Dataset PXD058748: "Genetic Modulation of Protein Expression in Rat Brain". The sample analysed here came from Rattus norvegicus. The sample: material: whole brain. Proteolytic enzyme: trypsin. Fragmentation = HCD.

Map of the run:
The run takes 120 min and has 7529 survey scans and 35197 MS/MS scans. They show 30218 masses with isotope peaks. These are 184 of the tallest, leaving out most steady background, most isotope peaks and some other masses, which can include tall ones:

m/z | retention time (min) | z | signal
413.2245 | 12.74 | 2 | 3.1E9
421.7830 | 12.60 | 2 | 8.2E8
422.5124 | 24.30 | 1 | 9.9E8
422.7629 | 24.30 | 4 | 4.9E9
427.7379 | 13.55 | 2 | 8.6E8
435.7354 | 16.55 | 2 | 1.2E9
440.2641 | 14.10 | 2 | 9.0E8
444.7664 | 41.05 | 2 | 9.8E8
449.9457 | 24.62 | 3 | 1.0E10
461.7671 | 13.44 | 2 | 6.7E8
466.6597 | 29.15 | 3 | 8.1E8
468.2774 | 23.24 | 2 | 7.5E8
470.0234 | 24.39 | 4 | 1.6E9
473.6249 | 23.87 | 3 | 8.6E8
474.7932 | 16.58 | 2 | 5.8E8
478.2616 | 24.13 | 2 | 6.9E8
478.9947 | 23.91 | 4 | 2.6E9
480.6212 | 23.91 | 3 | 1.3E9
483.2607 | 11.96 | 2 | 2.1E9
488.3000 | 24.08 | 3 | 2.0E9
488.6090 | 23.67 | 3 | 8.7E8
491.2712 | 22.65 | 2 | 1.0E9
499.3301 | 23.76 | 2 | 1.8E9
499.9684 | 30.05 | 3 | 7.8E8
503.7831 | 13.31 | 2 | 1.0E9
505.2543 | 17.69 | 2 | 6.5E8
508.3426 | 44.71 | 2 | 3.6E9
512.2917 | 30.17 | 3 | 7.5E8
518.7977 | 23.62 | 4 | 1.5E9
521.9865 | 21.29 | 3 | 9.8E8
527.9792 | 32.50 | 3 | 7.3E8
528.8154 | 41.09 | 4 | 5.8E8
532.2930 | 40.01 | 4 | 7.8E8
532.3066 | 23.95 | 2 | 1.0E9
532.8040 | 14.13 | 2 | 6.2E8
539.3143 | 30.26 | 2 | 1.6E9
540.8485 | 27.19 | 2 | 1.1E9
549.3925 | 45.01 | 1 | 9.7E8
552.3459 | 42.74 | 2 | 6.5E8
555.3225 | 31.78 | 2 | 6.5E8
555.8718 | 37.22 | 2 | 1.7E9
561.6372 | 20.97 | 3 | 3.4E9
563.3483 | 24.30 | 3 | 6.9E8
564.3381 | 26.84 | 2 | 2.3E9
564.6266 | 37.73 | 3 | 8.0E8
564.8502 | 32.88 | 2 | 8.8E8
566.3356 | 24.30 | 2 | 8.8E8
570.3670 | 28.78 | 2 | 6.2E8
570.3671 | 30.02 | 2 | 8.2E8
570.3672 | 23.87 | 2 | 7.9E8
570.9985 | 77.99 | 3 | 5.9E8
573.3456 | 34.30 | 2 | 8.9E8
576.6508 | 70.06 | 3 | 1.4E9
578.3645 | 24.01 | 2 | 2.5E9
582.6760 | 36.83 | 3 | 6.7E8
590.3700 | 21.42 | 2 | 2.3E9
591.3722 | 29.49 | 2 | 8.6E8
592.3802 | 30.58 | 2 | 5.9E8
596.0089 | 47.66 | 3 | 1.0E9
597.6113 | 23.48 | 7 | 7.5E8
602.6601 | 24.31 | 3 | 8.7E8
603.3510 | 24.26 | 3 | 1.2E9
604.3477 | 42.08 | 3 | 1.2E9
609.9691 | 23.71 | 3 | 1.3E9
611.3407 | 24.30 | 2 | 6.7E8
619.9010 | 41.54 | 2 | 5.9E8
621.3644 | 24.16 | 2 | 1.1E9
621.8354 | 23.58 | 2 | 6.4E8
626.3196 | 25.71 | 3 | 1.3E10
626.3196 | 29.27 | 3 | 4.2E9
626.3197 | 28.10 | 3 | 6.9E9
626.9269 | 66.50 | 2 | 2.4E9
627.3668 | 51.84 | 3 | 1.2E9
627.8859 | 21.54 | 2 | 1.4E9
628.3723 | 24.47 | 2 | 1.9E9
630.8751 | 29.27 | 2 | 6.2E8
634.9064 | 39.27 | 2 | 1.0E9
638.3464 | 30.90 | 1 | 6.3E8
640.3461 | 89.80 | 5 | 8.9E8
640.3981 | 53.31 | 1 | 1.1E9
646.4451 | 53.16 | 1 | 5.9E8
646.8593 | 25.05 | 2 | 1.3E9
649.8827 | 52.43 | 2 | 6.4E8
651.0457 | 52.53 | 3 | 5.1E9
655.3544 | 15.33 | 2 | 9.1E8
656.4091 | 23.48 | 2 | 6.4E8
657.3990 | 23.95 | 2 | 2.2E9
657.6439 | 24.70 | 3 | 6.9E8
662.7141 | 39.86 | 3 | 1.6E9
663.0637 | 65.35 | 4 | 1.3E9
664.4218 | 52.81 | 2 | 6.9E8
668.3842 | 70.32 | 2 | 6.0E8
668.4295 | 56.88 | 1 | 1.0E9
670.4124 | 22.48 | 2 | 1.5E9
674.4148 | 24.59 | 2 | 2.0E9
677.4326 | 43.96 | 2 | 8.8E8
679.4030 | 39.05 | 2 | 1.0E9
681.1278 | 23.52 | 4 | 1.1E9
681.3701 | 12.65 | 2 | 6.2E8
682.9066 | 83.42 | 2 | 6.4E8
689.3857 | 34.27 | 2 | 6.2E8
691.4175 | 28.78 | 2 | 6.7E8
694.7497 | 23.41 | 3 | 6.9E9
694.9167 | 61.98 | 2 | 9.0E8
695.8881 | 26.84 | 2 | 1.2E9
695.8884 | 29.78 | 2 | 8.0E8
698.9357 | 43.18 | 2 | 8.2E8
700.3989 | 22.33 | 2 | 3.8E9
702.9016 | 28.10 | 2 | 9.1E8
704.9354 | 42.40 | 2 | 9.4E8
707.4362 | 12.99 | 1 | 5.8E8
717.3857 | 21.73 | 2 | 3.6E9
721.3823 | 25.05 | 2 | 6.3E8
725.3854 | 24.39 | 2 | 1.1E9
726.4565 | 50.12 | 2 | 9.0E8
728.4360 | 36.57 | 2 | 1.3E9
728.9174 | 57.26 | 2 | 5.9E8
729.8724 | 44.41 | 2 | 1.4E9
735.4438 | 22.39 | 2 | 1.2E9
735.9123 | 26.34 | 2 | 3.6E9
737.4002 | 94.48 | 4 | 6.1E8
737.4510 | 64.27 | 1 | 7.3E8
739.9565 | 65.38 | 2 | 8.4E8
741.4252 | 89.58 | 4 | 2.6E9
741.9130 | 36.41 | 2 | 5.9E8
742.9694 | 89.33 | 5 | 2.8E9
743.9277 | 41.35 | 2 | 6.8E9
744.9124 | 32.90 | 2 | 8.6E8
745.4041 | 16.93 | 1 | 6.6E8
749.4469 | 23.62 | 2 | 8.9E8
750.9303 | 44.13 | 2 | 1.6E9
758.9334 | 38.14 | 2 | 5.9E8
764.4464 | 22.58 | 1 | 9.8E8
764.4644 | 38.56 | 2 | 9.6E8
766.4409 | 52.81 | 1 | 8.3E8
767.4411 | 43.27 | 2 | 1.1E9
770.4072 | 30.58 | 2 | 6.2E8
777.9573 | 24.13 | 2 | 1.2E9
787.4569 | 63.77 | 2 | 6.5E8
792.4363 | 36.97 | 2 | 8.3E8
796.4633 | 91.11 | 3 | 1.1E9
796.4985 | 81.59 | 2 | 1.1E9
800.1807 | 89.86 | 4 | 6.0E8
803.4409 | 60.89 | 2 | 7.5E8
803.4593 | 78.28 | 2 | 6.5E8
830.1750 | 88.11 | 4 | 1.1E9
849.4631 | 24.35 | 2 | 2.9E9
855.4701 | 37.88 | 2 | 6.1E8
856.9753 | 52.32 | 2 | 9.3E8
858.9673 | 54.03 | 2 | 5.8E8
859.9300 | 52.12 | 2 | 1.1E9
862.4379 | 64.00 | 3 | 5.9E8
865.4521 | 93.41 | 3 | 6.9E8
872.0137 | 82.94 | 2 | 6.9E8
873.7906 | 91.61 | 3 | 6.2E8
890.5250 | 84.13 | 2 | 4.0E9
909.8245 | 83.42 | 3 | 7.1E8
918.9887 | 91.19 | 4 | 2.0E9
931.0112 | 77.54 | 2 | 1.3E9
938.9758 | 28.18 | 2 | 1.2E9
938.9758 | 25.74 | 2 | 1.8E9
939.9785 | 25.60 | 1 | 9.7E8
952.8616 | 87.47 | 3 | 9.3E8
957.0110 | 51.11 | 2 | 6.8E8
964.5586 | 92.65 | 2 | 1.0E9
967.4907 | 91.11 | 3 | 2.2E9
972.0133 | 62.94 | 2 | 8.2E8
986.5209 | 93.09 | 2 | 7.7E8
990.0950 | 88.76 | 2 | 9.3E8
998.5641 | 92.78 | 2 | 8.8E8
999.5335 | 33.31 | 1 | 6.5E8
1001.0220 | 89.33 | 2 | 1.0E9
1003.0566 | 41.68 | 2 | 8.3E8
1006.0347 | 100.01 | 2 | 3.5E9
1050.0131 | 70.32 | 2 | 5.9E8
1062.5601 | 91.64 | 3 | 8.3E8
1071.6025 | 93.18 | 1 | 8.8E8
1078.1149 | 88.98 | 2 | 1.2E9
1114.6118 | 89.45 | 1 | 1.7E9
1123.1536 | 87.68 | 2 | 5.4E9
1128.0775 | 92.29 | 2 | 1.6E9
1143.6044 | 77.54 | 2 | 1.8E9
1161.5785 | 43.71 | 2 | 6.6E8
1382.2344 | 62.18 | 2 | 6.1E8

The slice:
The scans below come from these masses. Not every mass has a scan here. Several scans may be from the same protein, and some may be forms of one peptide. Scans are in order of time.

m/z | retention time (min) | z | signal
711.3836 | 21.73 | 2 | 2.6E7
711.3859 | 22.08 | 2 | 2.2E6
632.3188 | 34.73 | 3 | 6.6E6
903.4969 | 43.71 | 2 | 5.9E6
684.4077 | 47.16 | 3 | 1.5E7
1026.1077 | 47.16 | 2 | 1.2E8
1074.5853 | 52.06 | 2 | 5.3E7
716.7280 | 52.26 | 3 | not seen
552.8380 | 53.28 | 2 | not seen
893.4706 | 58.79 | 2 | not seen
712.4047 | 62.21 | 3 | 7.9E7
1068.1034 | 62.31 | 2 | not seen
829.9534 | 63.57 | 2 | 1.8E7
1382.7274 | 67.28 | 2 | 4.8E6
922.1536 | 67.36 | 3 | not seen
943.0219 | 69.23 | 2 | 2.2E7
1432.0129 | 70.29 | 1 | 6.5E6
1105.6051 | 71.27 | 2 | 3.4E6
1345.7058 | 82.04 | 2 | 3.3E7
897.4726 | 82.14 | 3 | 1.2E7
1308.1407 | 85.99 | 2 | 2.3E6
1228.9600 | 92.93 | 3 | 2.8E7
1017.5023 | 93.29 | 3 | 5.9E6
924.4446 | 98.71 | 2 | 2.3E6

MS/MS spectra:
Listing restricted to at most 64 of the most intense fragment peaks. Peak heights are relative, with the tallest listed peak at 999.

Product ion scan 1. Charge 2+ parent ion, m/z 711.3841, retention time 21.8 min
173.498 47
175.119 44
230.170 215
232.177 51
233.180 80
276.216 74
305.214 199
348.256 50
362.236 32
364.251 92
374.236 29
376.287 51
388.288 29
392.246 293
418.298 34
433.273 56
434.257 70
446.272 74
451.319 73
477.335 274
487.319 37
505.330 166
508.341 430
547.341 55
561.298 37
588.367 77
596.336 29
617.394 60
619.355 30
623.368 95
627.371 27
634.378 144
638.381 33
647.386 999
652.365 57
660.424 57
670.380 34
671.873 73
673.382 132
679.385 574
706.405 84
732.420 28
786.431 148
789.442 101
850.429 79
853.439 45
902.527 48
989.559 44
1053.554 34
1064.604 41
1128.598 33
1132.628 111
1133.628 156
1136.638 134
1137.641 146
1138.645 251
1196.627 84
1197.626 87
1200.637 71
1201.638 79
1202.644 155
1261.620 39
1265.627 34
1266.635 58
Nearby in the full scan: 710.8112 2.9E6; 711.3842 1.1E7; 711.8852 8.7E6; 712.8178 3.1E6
Matches:
- [TMTpro]-SIM[Oxidation]M[Oxidation]DGK[TMTpro] - 0.99
What each peak is: 305.214 [intact tag], 364.251 [a_1], 392.246 [b_1], 451.319 [y_1], 477.335 [a_2], 487.319 [b_2-H2O], 505.330 [b_2], 508.341 [y_2], 588.367 [b_3-CH4SO], 623.368 [y_3], 652.365 [b_3], 679.385 [prec-CH4SO^2], 706.405 [y_4-CH4SO], 850.429 [b_5-CH4SO], 853.439 [y_5-CH4SO]

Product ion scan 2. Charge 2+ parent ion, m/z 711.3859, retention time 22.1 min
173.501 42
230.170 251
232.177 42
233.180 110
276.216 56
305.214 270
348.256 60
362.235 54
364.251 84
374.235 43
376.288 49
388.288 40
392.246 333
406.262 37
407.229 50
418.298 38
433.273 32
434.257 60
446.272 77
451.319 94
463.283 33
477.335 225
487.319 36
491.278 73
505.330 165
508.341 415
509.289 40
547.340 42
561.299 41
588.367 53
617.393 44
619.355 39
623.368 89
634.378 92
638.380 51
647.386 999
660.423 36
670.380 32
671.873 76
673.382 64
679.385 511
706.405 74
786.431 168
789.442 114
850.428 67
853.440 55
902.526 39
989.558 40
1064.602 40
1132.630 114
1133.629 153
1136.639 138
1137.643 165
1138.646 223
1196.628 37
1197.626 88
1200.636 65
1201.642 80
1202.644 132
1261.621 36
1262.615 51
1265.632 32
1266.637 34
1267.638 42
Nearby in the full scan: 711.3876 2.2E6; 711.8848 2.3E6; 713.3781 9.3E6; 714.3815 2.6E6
The same precursor as scan 1 and at about the same time. Recurring here: scan 1's b_1, b_2, y_1, y_2 and y_3.
Matches:
- [TMTpro]-SIM[Oxidation]M[Oxidation]DGK[TMTpro] - 0.99
What each peak is: 305.214 [intact tag], 364.251 [a_1], 392.246 [b_1], 451.319 [y_1], 477.335 [a_2], 487.319 [b_2-H2O], 505.330 [b_2], 508.341 [y_2], 588.367 [b_3-CH4SO], 623.368 [y_3], 679.385 [prec-CH4SO^2], 706.405 [y_4-CH4SO], 850.428 [b_5-CH4SO], 853.440 [y_5-CH4SO]

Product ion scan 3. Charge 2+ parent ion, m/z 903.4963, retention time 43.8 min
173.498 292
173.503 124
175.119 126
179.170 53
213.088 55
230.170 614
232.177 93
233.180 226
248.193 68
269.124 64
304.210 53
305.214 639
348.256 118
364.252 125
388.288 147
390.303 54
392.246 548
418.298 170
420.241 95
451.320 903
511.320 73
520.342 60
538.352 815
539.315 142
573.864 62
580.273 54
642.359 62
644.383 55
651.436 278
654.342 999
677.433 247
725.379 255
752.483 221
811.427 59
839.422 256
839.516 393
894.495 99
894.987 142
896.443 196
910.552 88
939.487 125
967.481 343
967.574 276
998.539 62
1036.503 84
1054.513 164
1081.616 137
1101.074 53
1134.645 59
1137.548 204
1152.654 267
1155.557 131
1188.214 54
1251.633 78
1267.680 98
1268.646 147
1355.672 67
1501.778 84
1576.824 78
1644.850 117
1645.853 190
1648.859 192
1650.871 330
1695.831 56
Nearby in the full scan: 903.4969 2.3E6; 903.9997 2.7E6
Matches:
- [TMTpro]-SFDANGASTLSK[TMTpro] - 0.99
What each peak is: 305.214 [intact tag], 364.252 [a_1], 392.246 [b_1], 451.320 [y_1], 511.320 [a_2], 520.342 [y_2-H2O], 538.352 [y_2], 539.315 [b_2], 651.436 [y_3], 654.342 [b_3], 725.379 [b_4], 752.483 [y_4], 811.427 [a_5], 839.422 [b_5], 839.516 [y_5], 894.495 [prec-H2O^2], 894.987 [prec-NH3^2], 896.443 [b_6], 910.552 [y_6], 939.487 [a_7], 967.481 [b_7], 967.574 [y_7], 1036.503 [b_8-H2O], 1054.513 [b_8], 1081.616 [y_8], 1134.645 [y_9-H2O], 1137.548 [b_9-H2O], 1152.654 [y_9], 1155.557 [b_9], 1267.680 [y_10], 1268.646 [b_10], 1355.672 [b_11]

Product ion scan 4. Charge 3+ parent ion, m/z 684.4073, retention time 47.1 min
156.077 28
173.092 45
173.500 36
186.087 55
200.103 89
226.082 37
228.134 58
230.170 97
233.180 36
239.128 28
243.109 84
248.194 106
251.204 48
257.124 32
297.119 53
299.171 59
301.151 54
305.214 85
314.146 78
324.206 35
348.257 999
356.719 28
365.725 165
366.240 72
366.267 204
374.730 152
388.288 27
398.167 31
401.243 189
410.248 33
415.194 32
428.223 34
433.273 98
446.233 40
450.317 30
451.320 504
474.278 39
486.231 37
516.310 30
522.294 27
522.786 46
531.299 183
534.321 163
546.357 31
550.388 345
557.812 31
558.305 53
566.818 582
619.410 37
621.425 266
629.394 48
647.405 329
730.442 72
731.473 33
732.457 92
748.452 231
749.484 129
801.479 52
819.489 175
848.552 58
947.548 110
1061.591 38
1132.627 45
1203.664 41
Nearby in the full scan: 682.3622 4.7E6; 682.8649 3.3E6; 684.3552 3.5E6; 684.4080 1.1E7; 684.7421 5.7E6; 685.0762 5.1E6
Matches:
- [TMTpro]-QTITAQNAAVQAVK[TMTpro] - 0.99
What each peak is: 173.092 [int(TA)], 186.087 [int(NA)], 200.103 [int(AQ)], 228.134 [int(VQ)], 243.109 [int(QN)], 257.124 [int(NAA)], 299.171 [int(AVQ)], 301.151 [int(TAQ)], 305.214 [intact tag], 314.146 [int(AQN)], 415.194 [int(TAQN)], 433.273 [b_1], 451.320 [y_1], 516.310 [b_2-H2O], 534.321 [b_2], 550.388 [y_2], 619.410 [a_3], 621.425 [y_3], 629.394 [b_3-H2O], 647.405 [b_3], 730.442 [b_4-H2O], 731.473 [y_4-H2O], 732.457 [y_4-NH3], 748.452 [b_4], 749.484 [y_4], 801.479 [b_5-H2O], 819.489 [b_5], 848.552 [y_5], 947.548 [b_6], 1061.591 [b_7], 1132.627 [b_8], 1203.664 [b_9]

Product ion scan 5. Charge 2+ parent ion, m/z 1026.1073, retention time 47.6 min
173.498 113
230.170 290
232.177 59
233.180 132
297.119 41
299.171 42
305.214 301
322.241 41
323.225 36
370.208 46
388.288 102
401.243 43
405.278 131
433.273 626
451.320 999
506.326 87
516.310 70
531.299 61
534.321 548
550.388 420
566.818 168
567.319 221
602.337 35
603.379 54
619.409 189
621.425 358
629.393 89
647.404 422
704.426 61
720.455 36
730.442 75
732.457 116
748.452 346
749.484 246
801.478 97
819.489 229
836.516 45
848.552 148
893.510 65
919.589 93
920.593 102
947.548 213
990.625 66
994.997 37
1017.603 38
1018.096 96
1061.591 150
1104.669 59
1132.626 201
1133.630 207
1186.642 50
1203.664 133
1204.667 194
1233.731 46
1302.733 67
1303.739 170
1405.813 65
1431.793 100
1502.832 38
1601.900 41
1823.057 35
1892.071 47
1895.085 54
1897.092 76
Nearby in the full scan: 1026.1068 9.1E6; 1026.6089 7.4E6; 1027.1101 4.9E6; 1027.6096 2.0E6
Same neutral mass as scan 4, in a different charge state. The peaks in common include scan 4's b_7, b_8, b_9, y_1, y_2, y_3, y_4 and y_5.
Matches:
- [TMTpro]-QTITAQNAAVQAVK[TMTpro] - 0.99
What each peak is: 299.171 [int(AVQ)], 305.214 [intact tag], 370.208 [int(AAVQ)], 405.278 [a_1], 433.273 [b_1], 451.320 [y_1], 506.326 [a_2], 516.310 [b_2-H2O], 534.321 [b_2], 550.388 [y_2], 619.409 [a_3], 621.425 [y_3], 629.393 [b_3-H2O], 647.404 [b_3], 720.455 [a_4], 730.442 [b_4-H2O], 732.457 [y_4-NH3], 748.452 [b_4], 749.484 [y_4], 801.478 [b_5-H2O], 819.489 [b_5], 848.552 [y_5], 919.589 [y_6], 920.593 [y_6 M+1], 947.548 [b_6], 990.625 [y_7], 1017.603 [prec-NH3^2], 1061.591 [b_7], 1104.669 [y_8], 1132.626 [b_8], 1133.630 [b_8 M+1], 1186.642 [b_9-NH3], 1203.664 [b_9], 1204.667 [b_9 M+1], 1302.733 [b_10]

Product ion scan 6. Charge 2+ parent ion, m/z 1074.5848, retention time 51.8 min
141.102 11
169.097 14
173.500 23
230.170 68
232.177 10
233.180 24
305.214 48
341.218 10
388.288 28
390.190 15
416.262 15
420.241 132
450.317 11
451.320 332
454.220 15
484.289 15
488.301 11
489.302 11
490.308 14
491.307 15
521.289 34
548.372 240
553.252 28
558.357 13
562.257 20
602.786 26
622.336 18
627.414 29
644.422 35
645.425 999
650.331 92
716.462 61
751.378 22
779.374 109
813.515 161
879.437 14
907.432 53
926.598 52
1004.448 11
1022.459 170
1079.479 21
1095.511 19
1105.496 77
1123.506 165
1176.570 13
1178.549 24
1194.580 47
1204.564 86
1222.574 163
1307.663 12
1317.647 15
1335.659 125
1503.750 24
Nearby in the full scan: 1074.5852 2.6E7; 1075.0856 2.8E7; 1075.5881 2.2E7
Matches:
- [TMTpro]-DTEEQDTVLPAPPK[TMTpro] - 0.99
What each peak is: 141.102 [int(PA-CO)], 169.097 [int(PA)], 305.214 [intact tag], 420.241 [b_1], 451.320 [y_1], 521.289 [b_2], 548.372 [y_2], 622.336 [a_3], 627.414 [y_3-H2O], 645.425 [y_3], 650.331 [b_3], 716.462 [y_4], 751.378 [a_4], 779.374 [b_4], 813.515 [y_5], 879.437 [a_5], 907.432 [b_5], 926.598 [y_6], 1004.448 [b_6-H2O], 1022.459 [b_6], 1095.511 [a_7], 1105.496 [b_7-H2O], 1123.506 [b_7], 1194.580 [a_8], 1204.564 [b_8-H2O], 1222.574 [b_8], 1307.663 [a_9], 1317.647 [b_9-H2O], 1335.659 [b_9], 1503.750 [b_11]

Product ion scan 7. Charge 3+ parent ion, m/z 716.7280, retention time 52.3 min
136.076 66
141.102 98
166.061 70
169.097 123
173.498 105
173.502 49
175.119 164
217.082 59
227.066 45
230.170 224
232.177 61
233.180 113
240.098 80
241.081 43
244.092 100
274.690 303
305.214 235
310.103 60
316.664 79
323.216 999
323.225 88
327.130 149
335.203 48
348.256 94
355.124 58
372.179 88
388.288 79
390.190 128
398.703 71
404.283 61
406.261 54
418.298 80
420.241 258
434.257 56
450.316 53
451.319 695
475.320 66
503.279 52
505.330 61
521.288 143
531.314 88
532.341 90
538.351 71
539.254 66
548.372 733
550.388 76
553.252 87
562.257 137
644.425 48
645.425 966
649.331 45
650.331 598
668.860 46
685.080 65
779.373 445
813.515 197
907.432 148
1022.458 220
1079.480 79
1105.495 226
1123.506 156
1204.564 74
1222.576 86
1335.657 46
Same neutral mass as scan 6, at another charge and at about the same time. Shared peaks include scan 6's b_6, b_7, b_8, b_9, y_1, y_2, y_3 and y_5.
Matches:
- [TMTpro]-DTEEQDTVLPAPPK[TMTpro] - 0.99
What each peak is: 141.102 [int(PA-CO)], 169.097 [int(PA)], 217.082 [int(DT)], 244.092 [int(QD)], 274.690 [y_2^2], 305.214 [intact tag], 323.216 [y_3^2], 420.241 [b_1], 451.319 [y_1], 503.279 [b_2-H2O], 521.288 [b_2], 548.372 [y_2], 645.425 [y_3], 650.331 [b_3], 779.373 [b_4], 813.515 [y_5], 907.432 [b_5], 1022.458 [b_6], 1105.495 [b_7-H2O], 1123.506 [b_7], 1204.564 [b_8-H2O], 1222.576 [b_8], 1335.657 [b_9]

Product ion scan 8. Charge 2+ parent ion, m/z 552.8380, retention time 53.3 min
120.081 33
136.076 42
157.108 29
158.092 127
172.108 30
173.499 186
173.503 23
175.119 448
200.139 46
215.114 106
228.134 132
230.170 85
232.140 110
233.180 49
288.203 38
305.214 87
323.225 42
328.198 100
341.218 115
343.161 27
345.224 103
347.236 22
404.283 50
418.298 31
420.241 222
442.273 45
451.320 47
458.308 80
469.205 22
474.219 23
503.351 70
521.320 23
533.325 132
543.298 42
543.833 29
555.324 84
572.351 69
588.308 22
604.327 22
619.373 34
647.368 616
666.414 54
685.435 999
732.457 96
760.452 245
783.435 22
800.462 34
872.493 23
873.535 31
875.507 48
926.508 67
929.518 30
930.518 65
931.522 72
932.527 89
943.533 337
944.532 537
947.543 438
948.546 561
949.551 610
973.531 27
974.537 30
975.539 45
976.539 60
Matches:
- [TMTpro]-DLNILGR - 0.99
What each peak is: 157.108 [y_1-H2O], 158.092 [y_1-NH3], 175.119 [y_1], 200.139 [int(LN-CO)], 215.114 [y_2-NH3], 228.134 [int(LN)], 232.140 [y_2], 305.214 [intact tag], 328.198 [y_3-NH3], 341.218 [int(LNI)], 345.224 [y_3], 420.241 [b_1], 458.308 [y_4], 533.325 [b_2], 543.833 [prec-H2O^2], 555.324 [y_5-NH3], 572.351 [y_5], 619.373 [a_3], 647.368 [b_3], 685.435 [y_6], 732.457 [a_4], 760.452 [b_4], 873.535 [b_5]

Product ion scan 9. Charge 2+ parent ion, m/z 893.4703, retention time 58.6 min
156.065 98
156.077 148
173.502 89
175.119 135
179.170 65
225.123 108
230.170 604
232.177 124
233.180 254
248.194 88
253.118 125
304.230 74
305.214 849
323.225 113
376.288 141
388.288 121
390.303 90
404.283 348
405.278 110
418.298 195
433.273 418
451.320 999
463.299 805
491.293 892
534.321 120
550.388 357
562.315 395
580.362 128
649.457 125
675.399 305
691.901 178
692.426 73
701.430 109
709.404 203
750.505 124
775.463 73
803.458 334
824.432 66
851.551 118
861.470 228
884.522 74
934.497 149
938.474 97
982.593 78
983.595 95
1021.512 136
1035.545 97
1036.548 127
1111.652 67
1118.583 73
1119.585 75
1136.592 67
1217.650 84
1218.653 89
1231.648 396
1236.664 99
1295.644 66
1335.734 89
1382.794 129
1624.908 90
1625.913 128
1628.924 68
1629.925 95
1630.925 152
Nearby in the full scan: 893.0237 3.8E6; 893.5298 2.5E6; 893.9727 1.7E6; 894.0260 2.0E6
Matches:
- [TMTpro]-WPLM[Oxidation]NDEEK[TMTpro] - 0.99
What each peak is: 305.214 [intact tag], 451.320 [y_1], 463.299 [a_1], 491.293 [b_1], 580.362 [y_2], 701.430 [b_3], 709.404 [y_3], 824.432 [y_4], 861.470 [prec-CH4SO^2], 938.474 [y_5], 1021.512 [y_6-CH4SO], 1231.648 [y_8-CH4SO], 1295.644 [y_8]

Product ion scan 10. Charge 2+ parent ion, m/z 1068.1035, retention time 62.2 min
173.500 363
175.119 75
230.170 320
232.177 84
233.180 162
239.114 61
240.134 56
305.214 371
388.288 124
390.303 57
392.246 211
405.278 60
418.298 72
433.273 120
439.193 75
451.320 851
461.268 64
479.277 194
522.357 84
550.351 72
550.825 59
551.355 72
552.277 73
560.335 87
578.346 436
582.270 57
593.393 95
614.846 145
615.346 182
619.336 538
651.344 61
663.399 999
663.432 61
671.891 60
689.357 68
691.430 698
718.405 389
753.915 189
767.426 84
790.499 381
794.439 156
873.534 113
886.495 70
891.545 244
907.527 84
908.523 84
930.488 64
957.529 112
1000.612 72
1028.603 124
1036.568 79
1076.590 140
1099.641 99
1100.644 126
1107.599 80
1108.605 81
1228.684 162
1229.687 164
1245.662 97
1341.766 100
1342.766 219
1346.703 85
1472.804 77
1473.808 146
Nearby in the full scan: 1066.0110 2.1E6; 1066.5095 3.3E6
Matches:
- [TMTpro]-SSVLVTHAELMPDK[TMTpro] - 0.99
What each peak is: 239.114 [int(TH)], 305.214 [intact tag], 392.246 [b_1], 439.193 [int(THAE)], 451.320 [y_1], 461.268 [b_2-H2O], 479.277 [b_2], 550.351 [a_3], 560.335 [b_3-H2O], 578.346 [b_3], 614.846 [b_9^2], 615.346 [b_9^2 M+1], 663.399 [y_3], 663.432 [a_4], 691.430 [b_4], 790.499 [b_5], 794.439 [y_4], 873.534 [b_6-H2O], 891.545 [b_6], 907.527 [y_5], 908.523 [y_5 M+1], 1000.612 [a_7], 1028.603 [b_7], 1036.568 [y_6], 1099.641 [b_8], 1100.644 [b_8 M+1], 1107.599 [y_7], 1108.605 [y_7 M+1], 1228.684 [b_9], 1229.687 [b_9 M+1], 1341.766 [b_10], 1472.804 [b_11]

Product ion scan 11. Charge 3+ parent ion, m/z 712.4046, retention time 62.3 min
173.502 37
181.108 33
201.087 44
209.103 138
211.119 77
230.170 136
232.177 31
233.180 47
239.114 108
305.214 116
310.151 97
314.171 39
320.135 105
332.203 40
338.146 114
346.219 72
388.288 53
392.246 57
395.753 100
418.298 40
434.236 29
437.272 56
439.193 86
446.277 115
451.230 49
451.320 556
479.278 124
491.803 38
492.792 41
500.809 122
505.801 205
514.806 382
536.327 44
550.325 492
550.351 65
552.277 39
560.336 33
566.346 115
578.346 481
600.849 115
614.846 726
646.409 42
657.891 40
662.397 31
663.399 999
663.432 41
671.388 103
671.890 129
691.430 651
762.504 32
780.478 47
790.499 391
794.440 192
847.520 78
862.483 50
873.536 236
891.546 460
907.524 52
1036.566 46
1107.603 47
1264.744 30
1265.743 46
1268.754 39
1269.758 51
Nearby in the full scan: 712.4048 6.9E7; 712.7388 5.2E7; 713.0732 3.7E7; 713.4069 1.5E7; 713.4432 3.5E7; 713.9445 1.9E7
The same neutral mass as scan 10, at another charge and at about the same time. Shared peaks include that scan's b_6, b_9^2, y_1, y_3, y_4, y_5, y_6 and y_7.
Matches:
- [TMTpro]-SSVLVTHAELMPDK[TMTpro] - 0.99
What each peak is: 181.108 [int(HA-CO)], 201.087 [int(AE)], 209.103 [int(HA)], 211.119 [int(TH-CO)], 239.114 [int(TH)], 305.214 [intact tag], 310.151 [int(THA)], 314.171 [int(AEL)], 320.135 [int(HAE-H2O)], 332.203 [y_3^2], 338.146 [int(HAE)], 392.246 [b_1], 439.193 [int(THAE)], 451.230 [int(HAEL)], 451.320 [y_1], 479.278 [b_2], 505.801 [b_7-H2O^2], 514.806 [b_7^2], 550.325 [b_8^2], 550.351 [a_3], 560.336 [b_3-H2O], 566.346 [y_2], 578.346 [b_3], 614.846 [b_9^2], 663.399 [y_3], 663.432 [a_4], 671.388 [b_10^2], 671.890 [b_10^2 M+1], 691.430 [b_4], 762.504 [a_5], 790.499 [b_5], 794.440 [y_4], 873.536 [b_6-H2O], 891.546 [b_6], 907.524 [y_5], 1036.566 [y_6], 1107.603 [y_7]

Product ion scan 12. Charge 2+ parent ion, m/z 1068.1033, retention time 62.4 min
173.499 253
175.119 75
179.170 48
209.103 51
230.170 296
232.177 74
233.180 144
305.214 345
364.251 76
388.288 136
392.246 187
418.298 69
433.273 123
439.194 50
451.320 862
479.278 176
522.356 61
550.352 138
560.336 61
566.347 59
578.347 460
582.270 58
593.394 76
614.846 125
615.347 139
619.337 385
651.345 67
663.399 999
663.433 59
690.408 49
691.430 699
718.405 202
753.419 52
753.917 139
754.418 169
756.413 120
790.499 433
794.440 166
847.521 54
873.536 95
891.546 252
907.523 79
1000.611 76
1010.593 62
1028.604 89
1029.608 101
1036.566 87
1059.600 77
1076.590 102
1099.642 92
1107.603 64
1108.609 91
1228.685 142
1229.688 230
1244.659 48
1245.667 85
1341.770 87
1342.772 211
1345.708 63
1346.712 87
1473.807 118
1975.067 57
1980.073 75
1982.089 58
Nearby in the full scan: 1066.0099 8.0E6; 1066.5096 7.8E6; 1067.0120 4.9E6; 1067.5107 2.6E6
The same neutral mass as scan 11, at another charge and at about the same time. The peaks in common include scan 11's b_9^2, y_1, y_2, y_3, y_4, y_5, y_6 and y_7.
Matches:
- [TMTpro]-SSVLVTHAELMPDK[TMTpro] - 0.99
What each peak is: 209.103 [int(HA)], 305.214 [intact tag], 364.251 [a_1], 392.246 [b_1], 439.194 [int(THAE)], 451.320 [y_1], 479.278 [b_2], 550.352 [a_3], 560.336 [b_3-H2O], 566.347 [y_2], 578.347 [b_3], 614.846 [b_9^2], 615.347 [b_9^2 M+1], 663.399 [y_3], 663.433 [a_4], 691.430 [b_4], 790.499 [b_5], 794.440 [y_4], 873.536 [b_6-H2O], 891.546 [b_6], 907.523 [y_5], 1000.611 [a_7], 1010.593 [b_7-H2O], 1028.604 [b_7], 1029.608 [b_7 M+1], 1036.566 [y_6], 1059.600 [prec-NH3^2], 1099.642 [b_8], 1107.603 [y_7], 1228.685 [b_9], 1244.659 [y_8], 1341.770 [b_10], 1345.708 [y_9], 1346.712 [y_9 M+1]

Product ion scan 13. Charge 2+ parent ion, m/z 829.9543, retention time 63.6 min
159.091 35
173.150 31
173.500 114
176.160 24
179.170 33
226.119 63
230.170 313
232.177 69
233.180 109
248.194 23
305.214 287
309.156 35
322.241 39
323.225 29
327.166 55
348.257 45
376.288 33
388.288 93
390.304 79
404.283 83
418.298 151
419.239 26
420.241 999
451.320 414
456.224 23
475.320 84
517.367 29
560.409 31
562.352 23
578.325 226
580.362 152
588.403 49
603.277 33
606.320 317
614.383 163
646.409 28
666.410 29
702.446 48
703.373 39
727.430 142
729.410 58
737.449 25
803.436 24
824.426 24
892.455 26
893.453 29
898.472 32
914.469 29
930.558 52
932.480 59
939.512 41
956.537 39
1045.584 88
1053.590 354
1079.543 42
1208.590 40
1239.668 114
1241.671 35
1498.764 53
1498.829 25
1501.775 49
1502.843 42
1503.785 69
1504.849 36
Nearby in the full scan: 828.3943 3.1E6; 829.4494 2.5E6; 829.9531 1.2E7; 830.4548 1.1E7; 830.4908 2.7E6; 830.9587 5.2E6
Matches:
- [TMTpro]-DWPQTFEK[TMTpro] - 0.99
What each peak is: 159.091 [imm(W)], 226.119 [int(PQ)], 305.214 [intact tag], 309.156 [int(PQT-H2O)], 327.166 [int(PQT)], 420.241 [b_1], 451.320 [y_1], 562.352 [y_2-H2O], 578.325 [a_2], 580.362 [y_2], 603.277 [int(PQTFE)], 606.320 [b_2], 703.373 [b_3], 727.430 [y_3], 914.469 [b_5-H2O], 932.480 [b_5], 939.512 [y_5-NH3], 956.537 [y_5], 1053.590 [y_6], 1079.543 [b_6], 1208.590 [b_7], 1239.668 [y_7]

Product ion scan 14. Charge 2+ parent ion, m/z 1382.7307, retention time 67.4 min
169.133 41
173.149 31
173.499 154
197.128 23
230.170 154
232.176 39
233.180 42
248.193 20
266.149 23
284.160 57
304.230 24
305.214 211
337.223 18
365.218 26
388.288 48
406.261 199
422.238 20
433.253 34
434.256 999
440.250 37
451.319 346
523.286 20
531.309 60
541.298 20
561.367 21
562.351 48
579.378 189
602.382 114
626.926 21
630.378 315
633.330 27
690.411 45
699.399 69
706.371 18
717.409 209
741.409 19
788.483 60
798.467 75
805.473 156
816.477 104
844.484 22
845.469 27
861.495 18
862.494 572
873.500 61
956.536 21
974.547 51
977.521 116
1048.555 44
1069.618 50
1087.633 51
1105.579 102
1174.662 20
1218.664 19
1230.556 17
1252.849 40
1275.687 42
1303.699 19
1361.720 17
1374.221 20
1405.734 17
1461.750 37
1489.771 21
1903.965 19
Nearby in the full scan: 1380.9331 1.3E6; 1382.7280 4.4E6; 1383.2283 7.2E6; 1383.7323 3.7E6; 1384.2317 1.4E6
Matches:
- [TMTpro]-EPVSVGTLSEGEGLGADGPEQK[TMTpro] - 0.99
What each peak is: 169.133 [int(PV-CO)], 197.128 [int(PV)], 266.149 [int(PVS-H2O)], 284.160 [int(PVS)], 305.214 [intact tag], 406.261 [a_1], 434.256 [b_1], 440.250 [int(PVSVG)], 451.319 [y_1], 531.309 [b_2], 541.298 [int(PVSVGT)], 561.367 [y_2-H2O], 562.351 [y_2-NH3], 579.378 [y_2], 602.382 [a_3], 630.378 [b_3], 690.411 [y_3-H2O], 699.399 [b_4-H2O], 717.409 [b_4], 788.483 [a_5], 798.467 [b_5-H2O], 805.473 [y_4], 816.477 [b_5], 844.484 [y_5-H2O], 845.469 [y_5-NH3], 862.494 [y_5], 873.500 [b_6], 956.536 [b_7-H2O], 974.547 [b_7], 977.521 [y_6], 1048.555 [y_7], 1069.618 [b_8-H2O], 1087.633 [b_8], 1105.579 [y_8], 1174.662 [b_9], 1218.664 [y_9], 1275.687 [y_10], 1303.699 [b_10], 1374.221 [prec-NH3^2], 1461.750 [y_12], 1489.771 [b_12]

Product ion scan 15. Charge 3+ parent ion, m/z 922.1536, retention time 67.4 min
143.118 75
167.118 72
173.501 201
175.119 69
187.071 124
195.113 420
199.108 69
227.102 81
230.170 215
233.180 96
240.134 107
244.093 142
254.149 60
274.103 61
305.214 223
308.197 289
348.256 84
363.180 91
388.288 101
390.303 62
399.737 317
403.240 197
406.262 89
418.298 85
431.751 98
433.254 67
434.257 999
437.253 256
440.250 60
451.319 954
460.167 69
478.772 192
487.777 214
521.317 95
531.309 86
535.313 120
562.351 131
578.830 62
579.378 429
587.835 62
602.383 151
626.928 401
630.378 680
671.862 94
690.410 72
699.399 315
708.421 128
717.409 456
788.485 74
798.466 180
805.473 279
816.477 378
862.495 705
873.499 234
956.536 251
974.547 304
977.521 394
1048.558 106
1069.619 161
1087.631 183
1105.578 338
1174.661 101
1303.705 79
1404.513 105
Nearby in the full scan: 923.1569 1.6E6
Same neutral mass as scan 14, in a different charge state and at about the same time. Recurring here: scan 14's b_10, y_1, y_2, y_4, y_5, y_6, y_7 and y_8.
Matches:
- [TMTpro]-EPVSVGTLSEGEGLGADGPEQK[TMTpro] - 0.99
What each peak is: 187.071 [int(EG)], 199.108 [int(PE-CO)], 227.102 [int(PE)], 244.093 [int(GEG)], 274.103 [int(SEG)], 305.214 [intact tag], 403.240 [y_4^2], 406.262 [a_1], 431.751 [y_5^2], 434.257 [b_1], 440.250 [int(PVSVG)], 451.319 [y_1], 531.309 [b_2], 562.351 [y_2-NH3], 579.378 [y_2], 602.383 [a_3], 630.378 [b_3], 690.410 [y_3-H2O], 699.399 [b_4-H2O], 708.421 [y_3], 717.409 [b_4], 788.485 [a_5], 798.466 [b_5-H2O], 805.473 [y_4], 816.477 [b_5], 862.495 [y_5], 873.499 [b_6], 956.536 [b_7-H2O], 974.547 [b_7], 977.521 [y_6], 1048.558 [y_7], 1069.619 [b_8-H2O], 1087.631 [b_8], 1105.578 [y_8], 1174.661 [b_9], 1303.705 [b_10]

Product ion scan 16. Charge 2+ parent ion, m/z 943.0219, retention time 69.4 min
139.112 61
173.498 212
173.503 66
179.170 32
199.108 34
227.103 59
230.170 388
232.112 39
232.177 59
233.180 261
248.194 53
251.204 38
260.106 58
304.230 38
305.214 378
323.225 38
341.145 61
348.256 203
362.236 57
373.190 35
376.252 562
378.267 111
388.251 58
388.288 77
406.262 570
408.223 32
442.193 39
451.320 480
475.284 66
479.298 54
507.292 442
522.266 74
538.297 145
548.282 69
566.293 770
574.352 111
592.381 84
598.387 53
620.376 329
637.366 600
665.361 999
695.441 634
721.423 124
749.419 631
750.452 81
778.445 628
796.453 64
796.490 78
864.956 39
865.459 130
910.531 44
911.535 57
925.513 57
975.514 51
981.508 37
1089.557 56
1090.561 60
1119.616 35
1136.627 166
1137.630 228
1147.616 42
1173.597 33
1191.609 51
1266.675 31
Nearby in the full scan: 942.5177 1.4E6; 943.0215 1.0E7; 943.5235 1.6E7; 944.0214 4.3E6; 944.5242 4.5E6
Matches:
- [TMTpro]-AMLEPENTPFK[TMTpro] - 0.99
What each peak is: 305.214 [intact tag], 341.145 [int(PEN)], 348.256 [a_1], 376.252 [b_1], 442.193 [int(PENT)], 451.320 [y_1], 479.298 [a_2], 507.292 [b_2], 592.381 [a_3], 598.387 [y_2], 620.376 [b_3], 695.441 [y_3], 721.423 [a_4], 749.419 [b_4], 796.490 [y_4], 910.531 [y_5], 975.514 [b_6], 1089.557 [b_7], 1090.561 [b_7 M+1], 1136.627 [y_7], 1137.630 [y_7 M+1]

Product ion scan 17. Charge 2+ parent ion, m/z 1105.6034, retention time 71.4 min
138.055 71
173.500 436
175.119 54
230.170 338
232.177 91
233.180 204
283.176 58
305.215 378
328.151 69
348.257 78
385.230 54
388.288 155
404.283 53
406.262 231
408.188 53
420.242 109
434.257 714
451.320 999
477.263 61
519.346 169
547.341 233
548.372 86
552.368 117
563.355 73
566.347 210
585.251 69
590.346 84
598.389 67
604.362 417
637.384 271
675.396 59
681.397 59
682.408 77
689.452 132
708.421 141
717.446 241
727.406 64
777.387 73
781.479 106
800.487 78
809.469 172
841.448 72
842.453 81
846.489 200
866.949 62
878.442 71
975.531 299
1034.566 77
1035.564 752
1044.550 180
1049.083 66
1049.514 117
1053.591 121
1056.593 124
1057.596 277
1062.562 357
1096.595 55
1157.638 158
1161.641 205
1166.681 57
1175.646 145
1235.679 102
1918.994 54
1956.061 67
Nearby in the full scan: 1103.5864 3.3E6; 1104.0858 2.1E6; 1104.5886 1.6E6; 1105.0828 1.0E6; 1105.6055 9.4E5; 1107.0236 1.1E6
Matches:
- [TMTpro]-ELGIEESLPETAADK[TMTpro] - 0.99
What each peak is: 305.215 [intact tag], 328.151 [int(PET)], 406.262 [a_1], 434.257 [b_1], 451.320 [y_1], 519.346 [a_2], 547.341 [b_2], 566.347 [y_2], 585.251 [int(PETAAD)], 604.362 [b_3], 637.384 [y_3], 689.452 [a_4], 708.421 [y_4], 717.446 [b_4], 809.469 [y_5], 846.489 [b_5], 975.531 [b_6], 1034.566 [a_7], 1035.564 [y_7], 1044.550 [b_7-H2O], 1062.562 [b_7], 1096.595 [prec-H2O^2], 1157.638 [b_8-H2O], 1175.646 [b_8], 1235.679 [y_9]

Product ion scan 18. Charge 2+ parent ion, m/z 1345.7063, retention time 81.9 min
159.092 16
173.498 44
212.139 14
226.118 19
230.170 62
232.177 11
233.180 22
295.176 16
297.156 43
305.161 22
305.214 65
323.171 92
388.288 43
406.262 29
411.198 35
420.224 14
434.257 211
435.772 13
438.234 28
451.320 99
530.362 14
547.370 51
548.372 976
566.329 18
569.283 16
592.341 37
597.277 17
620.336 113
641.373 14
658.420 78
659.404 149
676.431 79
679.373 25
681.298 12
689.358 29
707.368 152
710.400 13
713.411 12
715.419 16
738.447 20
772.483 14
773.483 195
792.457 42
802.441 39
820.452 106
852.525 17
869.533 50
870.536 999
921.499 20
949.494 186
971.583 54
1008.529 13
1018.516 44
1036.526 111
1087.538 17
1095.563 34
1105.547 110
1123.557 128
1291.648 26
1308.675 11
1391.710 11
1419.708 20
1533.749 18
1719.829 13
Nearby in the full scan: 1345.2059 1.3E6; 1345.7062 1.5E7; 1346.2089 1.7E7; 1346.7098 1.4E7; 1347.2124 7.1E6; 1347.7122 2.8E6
Matches:
- [TMTpro]-EWSLESSPAQNWTPPQPK[TMTpro] - 0.99
What each peak is: 159.092 [imm(W)], 226.118 [int(PQ)], 297.156 [int(PAQ)], 305.214 [intact tag], 323.171 [int(PPQ)], 406.262 [a_1], 411.198 [int(PAQN)], 420.224 [int(PPQP)], 434.257 [b_1], 451.320 [y_1], 530.362 [y_2-H2O], 548.372 [y_2], 592.341 [a_2], 597.277 [int(PAQNW)], 620.336 [b_2], 658.420 [y_3-H2O], 659.404 [y_3-NH3], 676.431 [y_3], 679.373 [a_3], 689.358 [b_3-H2O], 707.368 [b_3], 773.483 [y_4], 792.457 [a_4], 802.441 [b_4-H2O], 820.452 [b_4], 870.536 [y_5], 921.499 [a_5], 949.494 [b_5], 971.583 [y_6], 1008.529 [a_6], 1018.516 [b_6-H2O], 1036.526 [b_6], 1095.563 [a_7], 1105.547 [b_7-H2O], 1123.557 [b_7], 1291.648 [b_9], 1391.710 [a_10], 1419.708 [b_10], 1533.749 [b_11], 1719.829 [b_12]

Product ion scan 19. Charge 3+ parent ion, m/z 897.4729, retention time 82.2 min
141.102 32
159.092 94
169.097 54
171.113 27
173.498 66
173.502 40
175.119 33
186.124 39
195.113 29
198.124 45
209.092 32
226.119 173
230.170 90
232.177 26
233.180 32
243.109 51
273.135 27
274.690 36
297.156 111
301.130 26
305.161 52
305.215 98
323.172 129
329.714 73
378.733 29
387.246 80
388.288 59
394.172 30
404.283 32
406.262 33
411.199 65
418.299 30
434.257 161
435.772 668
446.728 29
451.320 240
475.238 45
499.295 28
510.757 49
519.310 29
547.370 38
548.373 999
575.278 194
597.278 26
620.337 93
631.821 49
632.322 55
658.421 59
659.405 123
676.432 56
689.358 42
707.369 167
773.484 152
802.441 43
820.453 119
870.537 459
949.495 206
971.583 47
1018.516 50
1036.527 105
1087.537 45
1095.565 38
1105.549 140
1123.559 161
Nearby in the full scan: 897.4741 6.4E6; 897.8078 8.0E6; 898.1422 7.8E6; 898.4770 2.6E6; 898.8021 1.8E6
The same neutral mass as scan 18, at another charge and at about the same time. The peaks in common include scan 18's b_6, b_7, y_1, y_2, y_3, y_4, y_5 and y_6.
Matches:
- [TMTpro]-EWSLESSPAQNWTPPQPK[TMTpro] - 0.99
What each peak is: 141.102 [int(PA-CO)], 159.092 [imm(W)], 169.097 [int(PA)], 195.113 [int(PP)], 198.124 [int(PQ-CO)], 226.119 [int(PQ)], 243.109 [int(QN)], 273.135 [int(NW-CO)], 274.690 [y_2^2], 297.156 [int(PAQ)], 301.130 [int(NW)], 305.215 [intact tag], 323.172 [int(PPQ)], 378.733 [y_4-NH3^2], 387.246 [y_4^2], 406.262 [a_1], 411.199 [int(PAQN)], 434.257 [b_1], 435.772 [y_5^2], 451.320 [y_1], 548.373 [y_2], 597.278 [int(PAQNW)], 620.337 [b_2], 658.421 [y_3-H2O], 659.405 [y_3-NH3], 676.432 [y_3], 689.358 [b_3-H2O], 707.369 [b_3], 773.484 [y_4], 802.441 [b_4-H2O], 820.453 [b_4], 870.537 [y_5], 949.495 [b_5], 971.583 [y_6], 1018.516 [b_6-H2O], 1036.527 [b_6], 1095.565 [a_7], 1105.549 [b_7-H2O], 1123.559 [b_7]

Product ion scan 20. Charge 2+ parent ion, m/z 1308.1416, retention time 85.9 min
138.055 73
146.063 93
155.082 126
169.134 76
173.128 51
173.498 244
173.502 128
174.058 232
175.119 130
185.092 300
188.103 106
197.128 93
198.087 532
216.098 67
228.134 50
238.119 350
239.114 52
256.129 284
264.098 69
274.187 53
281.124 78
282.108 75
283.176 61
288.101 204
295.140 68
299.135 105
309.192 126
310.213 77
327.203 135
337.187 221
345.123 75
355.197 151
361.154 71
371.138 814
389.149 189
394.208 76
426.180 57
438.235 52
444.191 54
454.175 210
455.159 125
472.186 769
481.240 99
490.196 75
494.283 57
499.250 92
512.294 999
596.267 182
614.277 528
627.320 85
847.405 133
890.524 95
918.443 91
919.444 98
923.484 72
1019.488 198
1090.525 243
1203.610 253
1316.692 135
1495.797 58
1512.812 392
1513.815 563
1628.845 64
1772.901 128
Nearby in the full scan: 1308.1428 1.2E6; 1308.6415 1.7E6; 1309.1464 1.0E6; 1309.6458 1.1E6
Matches:
- [Acetyl]-MNTTPGTVGSDPVILATAGYDHTVR - 0.99
What each peak is: 146.063 [a_1], 155.082 [int(PG)], 169.134 [int(PV-CO)], 174.058 [b_1], 175.119 [y_1], 188.103 [int(NT-CO)], 197.128 [int(PV)], 198.087 [int(NT-H2O)], 216.098 [int(NT)], 238.119 [int(TPG-H2O)], 239.114 [int(HT)], 256.129 [int(TPG)], 274.187 [y_2], 288.101 [b_2], 310.213 [int(PVI)], 355.197 [int(PGTV)], 361.154 [a_3], 371.138 [b_3-H2O], 389.149 [b_3], 472.186 [b_4-H2O], 490.196 [b_4], 494.283 [y_4-H2O], 499.250 [int(PGTVGS)], 512.294 [y_4], 627.320 [y_5], 847.405 [y_7], 918.443 [y_8], 919.444 [y_8 M+1], 1019.488 [y_9], 1090.525 [y_10], 1203.610 [y_11], 1316.692 [y_12], 1495.797 [y_14-NH3], 1512.812 [y_14], 1513.815 [y_14 M+1]

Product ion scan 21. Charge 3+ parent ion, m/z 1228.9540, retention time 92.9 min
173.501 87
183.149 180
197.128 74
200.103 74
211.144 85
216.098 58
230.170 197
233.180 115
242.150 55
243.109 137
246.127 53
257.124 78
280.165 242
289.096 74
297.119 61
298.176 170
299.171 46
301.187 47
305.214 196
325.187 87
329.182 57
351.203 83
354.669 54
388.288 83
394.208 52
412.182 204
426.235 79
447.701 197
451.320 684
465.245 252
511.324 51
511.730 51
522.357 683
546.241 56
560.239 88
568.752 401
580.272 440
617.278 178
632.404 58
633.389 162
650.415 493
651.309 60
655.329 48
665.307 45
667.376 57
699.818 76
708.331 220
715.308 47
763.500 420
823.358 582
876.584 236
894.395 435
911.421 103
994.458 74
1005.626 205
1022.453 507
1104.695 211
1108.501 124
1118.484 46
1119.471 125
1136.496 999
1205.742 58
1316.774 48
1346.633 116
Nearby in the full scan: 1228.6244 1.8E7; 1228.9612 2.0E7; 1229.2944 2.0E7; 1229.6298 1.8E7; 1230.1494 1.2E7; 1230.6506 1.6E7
Matches:
- [TMTpro]-C[Carbamidomethyl]DQDAQNPLSAGLQGAC[Carbamidomethyl]LM[Oxidation]ETVELLQAK[TMTpro] - 0.99
What each peak is: 183.149 [int(PL-CO)], 200.103 [int(AQ)], 211.144 [int(PL)], 216.098 [int(SAG)], 242.150 [int(LQ)], 243.109 [int(QN)], 257.124 [int(QGA)], 280.165 [int(PLS-H2O)], 289.096 [int(GAC[Carbamidomethyl])], 298.176 [int(PLS)], 299.171 [int(GLQ)], 305.214 [intact tag], 325.187 [int(NPL)], 329.182 [int(LSAG)], 426.235 [int(PLSAG)], 451.320 [y_1], 465.245 [b_1], 522.357 [y_2], 580.272 [b_2], 632.404 [y_3-H2O], 633.389 [y_3-NH3], 650.415 [y_3], 708.331 [b_3], 763.500 [y_4], 823.358 [b_4], 876.584 [y_5], 894.395 [b_5], 994.458 [a_6], 1005.626 [y_6], 1022.453 [b_6], 1104.695 [y_7], 1108.501 [a_7], 1118.484 [b_7-H2O], 1119.471 [b_7-NH3], 1136.496 [b_7], 1205.742 [y_8], 1316.774 [y_9-H2O], 1346.633 [b_9]

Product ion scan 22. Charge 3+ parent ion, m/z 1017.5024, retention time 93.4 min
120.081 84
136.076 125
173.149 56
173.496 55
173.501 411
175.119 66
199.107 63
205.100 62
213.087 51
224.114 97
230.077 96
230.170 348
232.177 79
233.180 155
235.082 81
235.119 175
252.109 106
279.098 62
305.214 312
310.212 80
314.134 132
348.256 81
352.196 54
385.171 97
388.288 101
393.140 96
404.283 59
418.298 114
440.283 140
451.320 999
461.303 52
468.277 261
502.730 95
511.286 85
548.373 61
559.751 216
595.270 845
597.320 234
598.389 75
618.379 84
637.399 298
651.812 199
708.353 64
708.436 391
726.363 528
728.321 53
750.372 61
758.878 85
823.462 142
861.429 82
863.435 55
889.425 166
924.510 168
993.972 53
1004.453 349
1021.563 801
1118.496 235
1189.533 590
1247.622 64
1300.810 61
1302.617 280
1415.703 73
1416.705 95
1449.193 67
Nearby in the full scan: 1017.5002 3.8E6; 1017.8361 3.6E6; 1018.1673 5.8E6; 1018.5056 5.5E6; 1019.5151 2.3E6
Matches:
- [TMTpro]-YEEYDNAIITMMNHPTDAWK[TMTpro] - 0.99
What each peak is: 136.076 [imm(Y)], 199.107 [int(PT)], 224.114 [int(NH-CO)], 230.077 [int(DN)], 235.119 [int(HP)], 252.109 [int(NH)], 279.098 [int(YD)], 305.214 [intact tag], 314.134 [int(PTD)], 385.171 [int(PTDA)], 393.140 [int(YDN)], 440.283 [a_1], 451.320 [y_1], 468.277 [b_1], 511.286 [y_6^2], 597.320 [b_2], 637.399 [y_2], 708.353 [b_3-H2O], 708.436 [y_3], 726.363 [b_3], 758.878 [y_10-H2O^2], 823.462 [y_4], 861.429 [a_4], 889.425 [b_4], 924.510 [y_5], 1004.453 [b_5], 1021.563 [y_6], 1118.496 [b_6], 1189.533 [b_7], 1302.617 [b_8], 1415.703 [b_9], 1416.705 [b_9 M+1]

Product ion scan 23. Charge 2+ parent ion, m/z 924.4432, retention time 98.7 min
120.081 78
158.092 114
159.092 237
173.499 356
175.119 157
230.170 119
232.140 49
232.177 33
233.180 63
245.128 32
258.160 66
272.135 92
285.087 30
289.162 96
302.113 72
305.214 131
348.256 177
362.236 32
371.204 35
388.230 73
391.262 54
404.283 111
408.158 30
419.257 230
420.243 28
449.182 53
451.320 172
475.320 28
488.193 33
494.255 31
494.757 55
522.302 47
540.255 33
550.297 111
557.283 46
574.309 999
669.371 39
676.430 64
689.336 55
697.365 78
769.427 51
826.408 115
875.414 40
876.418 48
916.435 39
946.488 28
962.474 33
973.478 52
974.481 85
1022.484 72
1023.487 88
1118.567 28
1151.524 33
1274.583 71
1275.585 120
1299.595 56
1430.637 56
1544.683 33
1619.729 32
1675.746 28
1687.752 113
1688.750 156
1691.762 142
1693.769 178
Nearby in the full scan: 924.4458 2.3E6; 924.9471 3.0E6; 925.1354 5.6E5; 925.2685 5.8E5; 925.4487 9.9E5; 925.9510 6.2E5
Matches:
- [TMTpro]-NMFEFWDWVGGR - 0.99
What each peak is: 120.081 [imm(F)], 158.092 [y_1-NH3], 159.092 [imm(W)], 175.119 [y_1], 232.140 [y_2], 272.135 [y_3-NH3], 289.162 [y_3], 302.113 [int(WD)], 305.214 [intact tag], 371.204 [y_4-NH3], 388.230 [y_4], 391.262 [a_1], 408.158 [int(MFE)], 419.257 [b_1], 449.182 [int(FWD)], 488.193 [int(WDW)], 522.302 [a_2], 550.297 [b_2], 557.283 [y_5-NH3], 574.309 [y_5], 669.371 [a_3], 689.336 [y_6], 697.365 [b_3], 826.408 [b_4], 875.414 [y_7], 973.478 [b_5], 1022.484 [y_8], 1023.487 [y_8 M+1], 1151.524 [y_9], 1274.583 [b_7]

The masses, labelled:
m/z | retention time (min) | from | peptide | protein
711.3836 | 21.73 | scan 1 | [TMTpro]-SIM[Oxidation]M[Oxidation]DGK[TMTpro] | Gpi
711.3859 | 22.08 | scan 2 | [TMTpro]-SIM[Oxidation]M[Oxidation]DGK[TMTpro] | Gpi
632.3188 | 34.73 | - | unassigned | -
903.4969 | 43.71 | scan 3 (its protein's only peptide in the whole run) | [TMTpro]-SFDANGASTLSK[TMTpro] | Wac (rests on one peptide)
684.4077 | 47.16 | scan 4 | [TMTpro]-QTITAQNAAVQAVK[TMTpro] | Immt
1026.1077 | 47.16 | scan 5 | [TMTpro]-QTITAQNAAVQAVK[TMTpro] | Immt
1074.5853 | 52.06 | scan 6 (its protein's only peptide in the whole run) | [TMTpro]-DTEEQDTVLPAPPK[TMTpro] | Ccsap (rests on one peptide)
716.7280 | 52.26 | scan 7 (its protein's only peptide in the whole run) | [TMTpro]-DTEEQDTVLPAPPK[TMTpro] | Ccsap (rests on one peptide)
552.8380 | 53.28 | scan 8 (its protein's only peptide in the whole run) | [TMTpro]-DLNILGR | Ctdspl2 (rests on one peptide)
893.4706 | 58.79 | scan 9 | [TMTpro]-WPLM[Oxidation]NDEEK[TMTpro] | Dmxl2
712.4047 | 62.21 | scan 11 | [TMTpro]-SSVLVTHAELMPDK[TMTpro] | Dmxl2
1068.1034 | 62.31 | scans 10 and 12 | [TMTpro]-SSVLVTHAELMPDK[TMTpro] | Dmxl2
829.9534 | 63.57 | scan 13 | [TMTpro]-DWPQTFEK[TMTpro] | Trappc9
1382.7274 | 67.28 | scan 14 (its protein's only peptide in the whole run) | [TMTpro]-EPVSVGTLSEGEGLGADGPEQK[TMTpro] | Sugp2 (rests on one peptide)
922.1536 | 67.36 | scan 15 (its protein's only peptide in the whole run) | [TMTpro]-EPVSVGTLSEGEGLGADGPEQK[TMTpro] | Sugp2 (rests on one peptide)
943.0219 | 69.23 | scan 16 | [TMTpro]-AMLEPENTPFK[TMTpro] | Dmxl2
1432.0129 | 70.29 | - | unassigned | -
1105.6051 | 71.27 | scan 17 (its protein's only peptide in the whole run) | [TMTpro]-ELGIEESLPETAADK[TMTpro] | Clock (rests on one peptide)
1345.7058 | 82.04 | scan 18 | [TMTpro]-EWSLESSPAQNWTPPQPK[TMTpro] | Arfgap1
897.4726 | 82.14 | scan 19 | [TMTpro]-EWSLESSPAQNWTPPQPK[TMTpro] | Arfgap1
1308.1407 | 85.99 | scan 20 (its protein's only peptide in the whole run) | [Acetyl]-MNTTPGTVGSDPVILATAGYDHTVR | Mlst8 (rests on one peptide)
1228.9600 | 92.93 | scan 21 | [TMTpro]-C[Carbamidomethyl]DQDAQNPLSAGLQGAC[Carbamidomethyl]LM[Oxidation]ETVELLQAK[TMTpro] | Dctn2
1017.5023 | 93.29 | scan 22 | [TMTpro]-YEEYDNAIITMMNHPTDAWK[TMTpro] | Cltc
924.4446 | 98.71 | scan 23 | [TMTpro]-NMFEFWDWVGGR | Gpi

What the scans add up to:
- Scans 1, 2 and 23: 2 peptides of Glucose-6-phosphate isomerase (Gpi, Q6P6V0). These scans cover residues 110-116 and 262-273 of its 558 residues.
- Scans 9, 10, 11, 12 and 16: 3 peptides of Dmx-like 2 (Dmxl2, F1M3W5). These scans cover residues 325-338, 1053-1061 and 2591-2601 of its 3056 residues.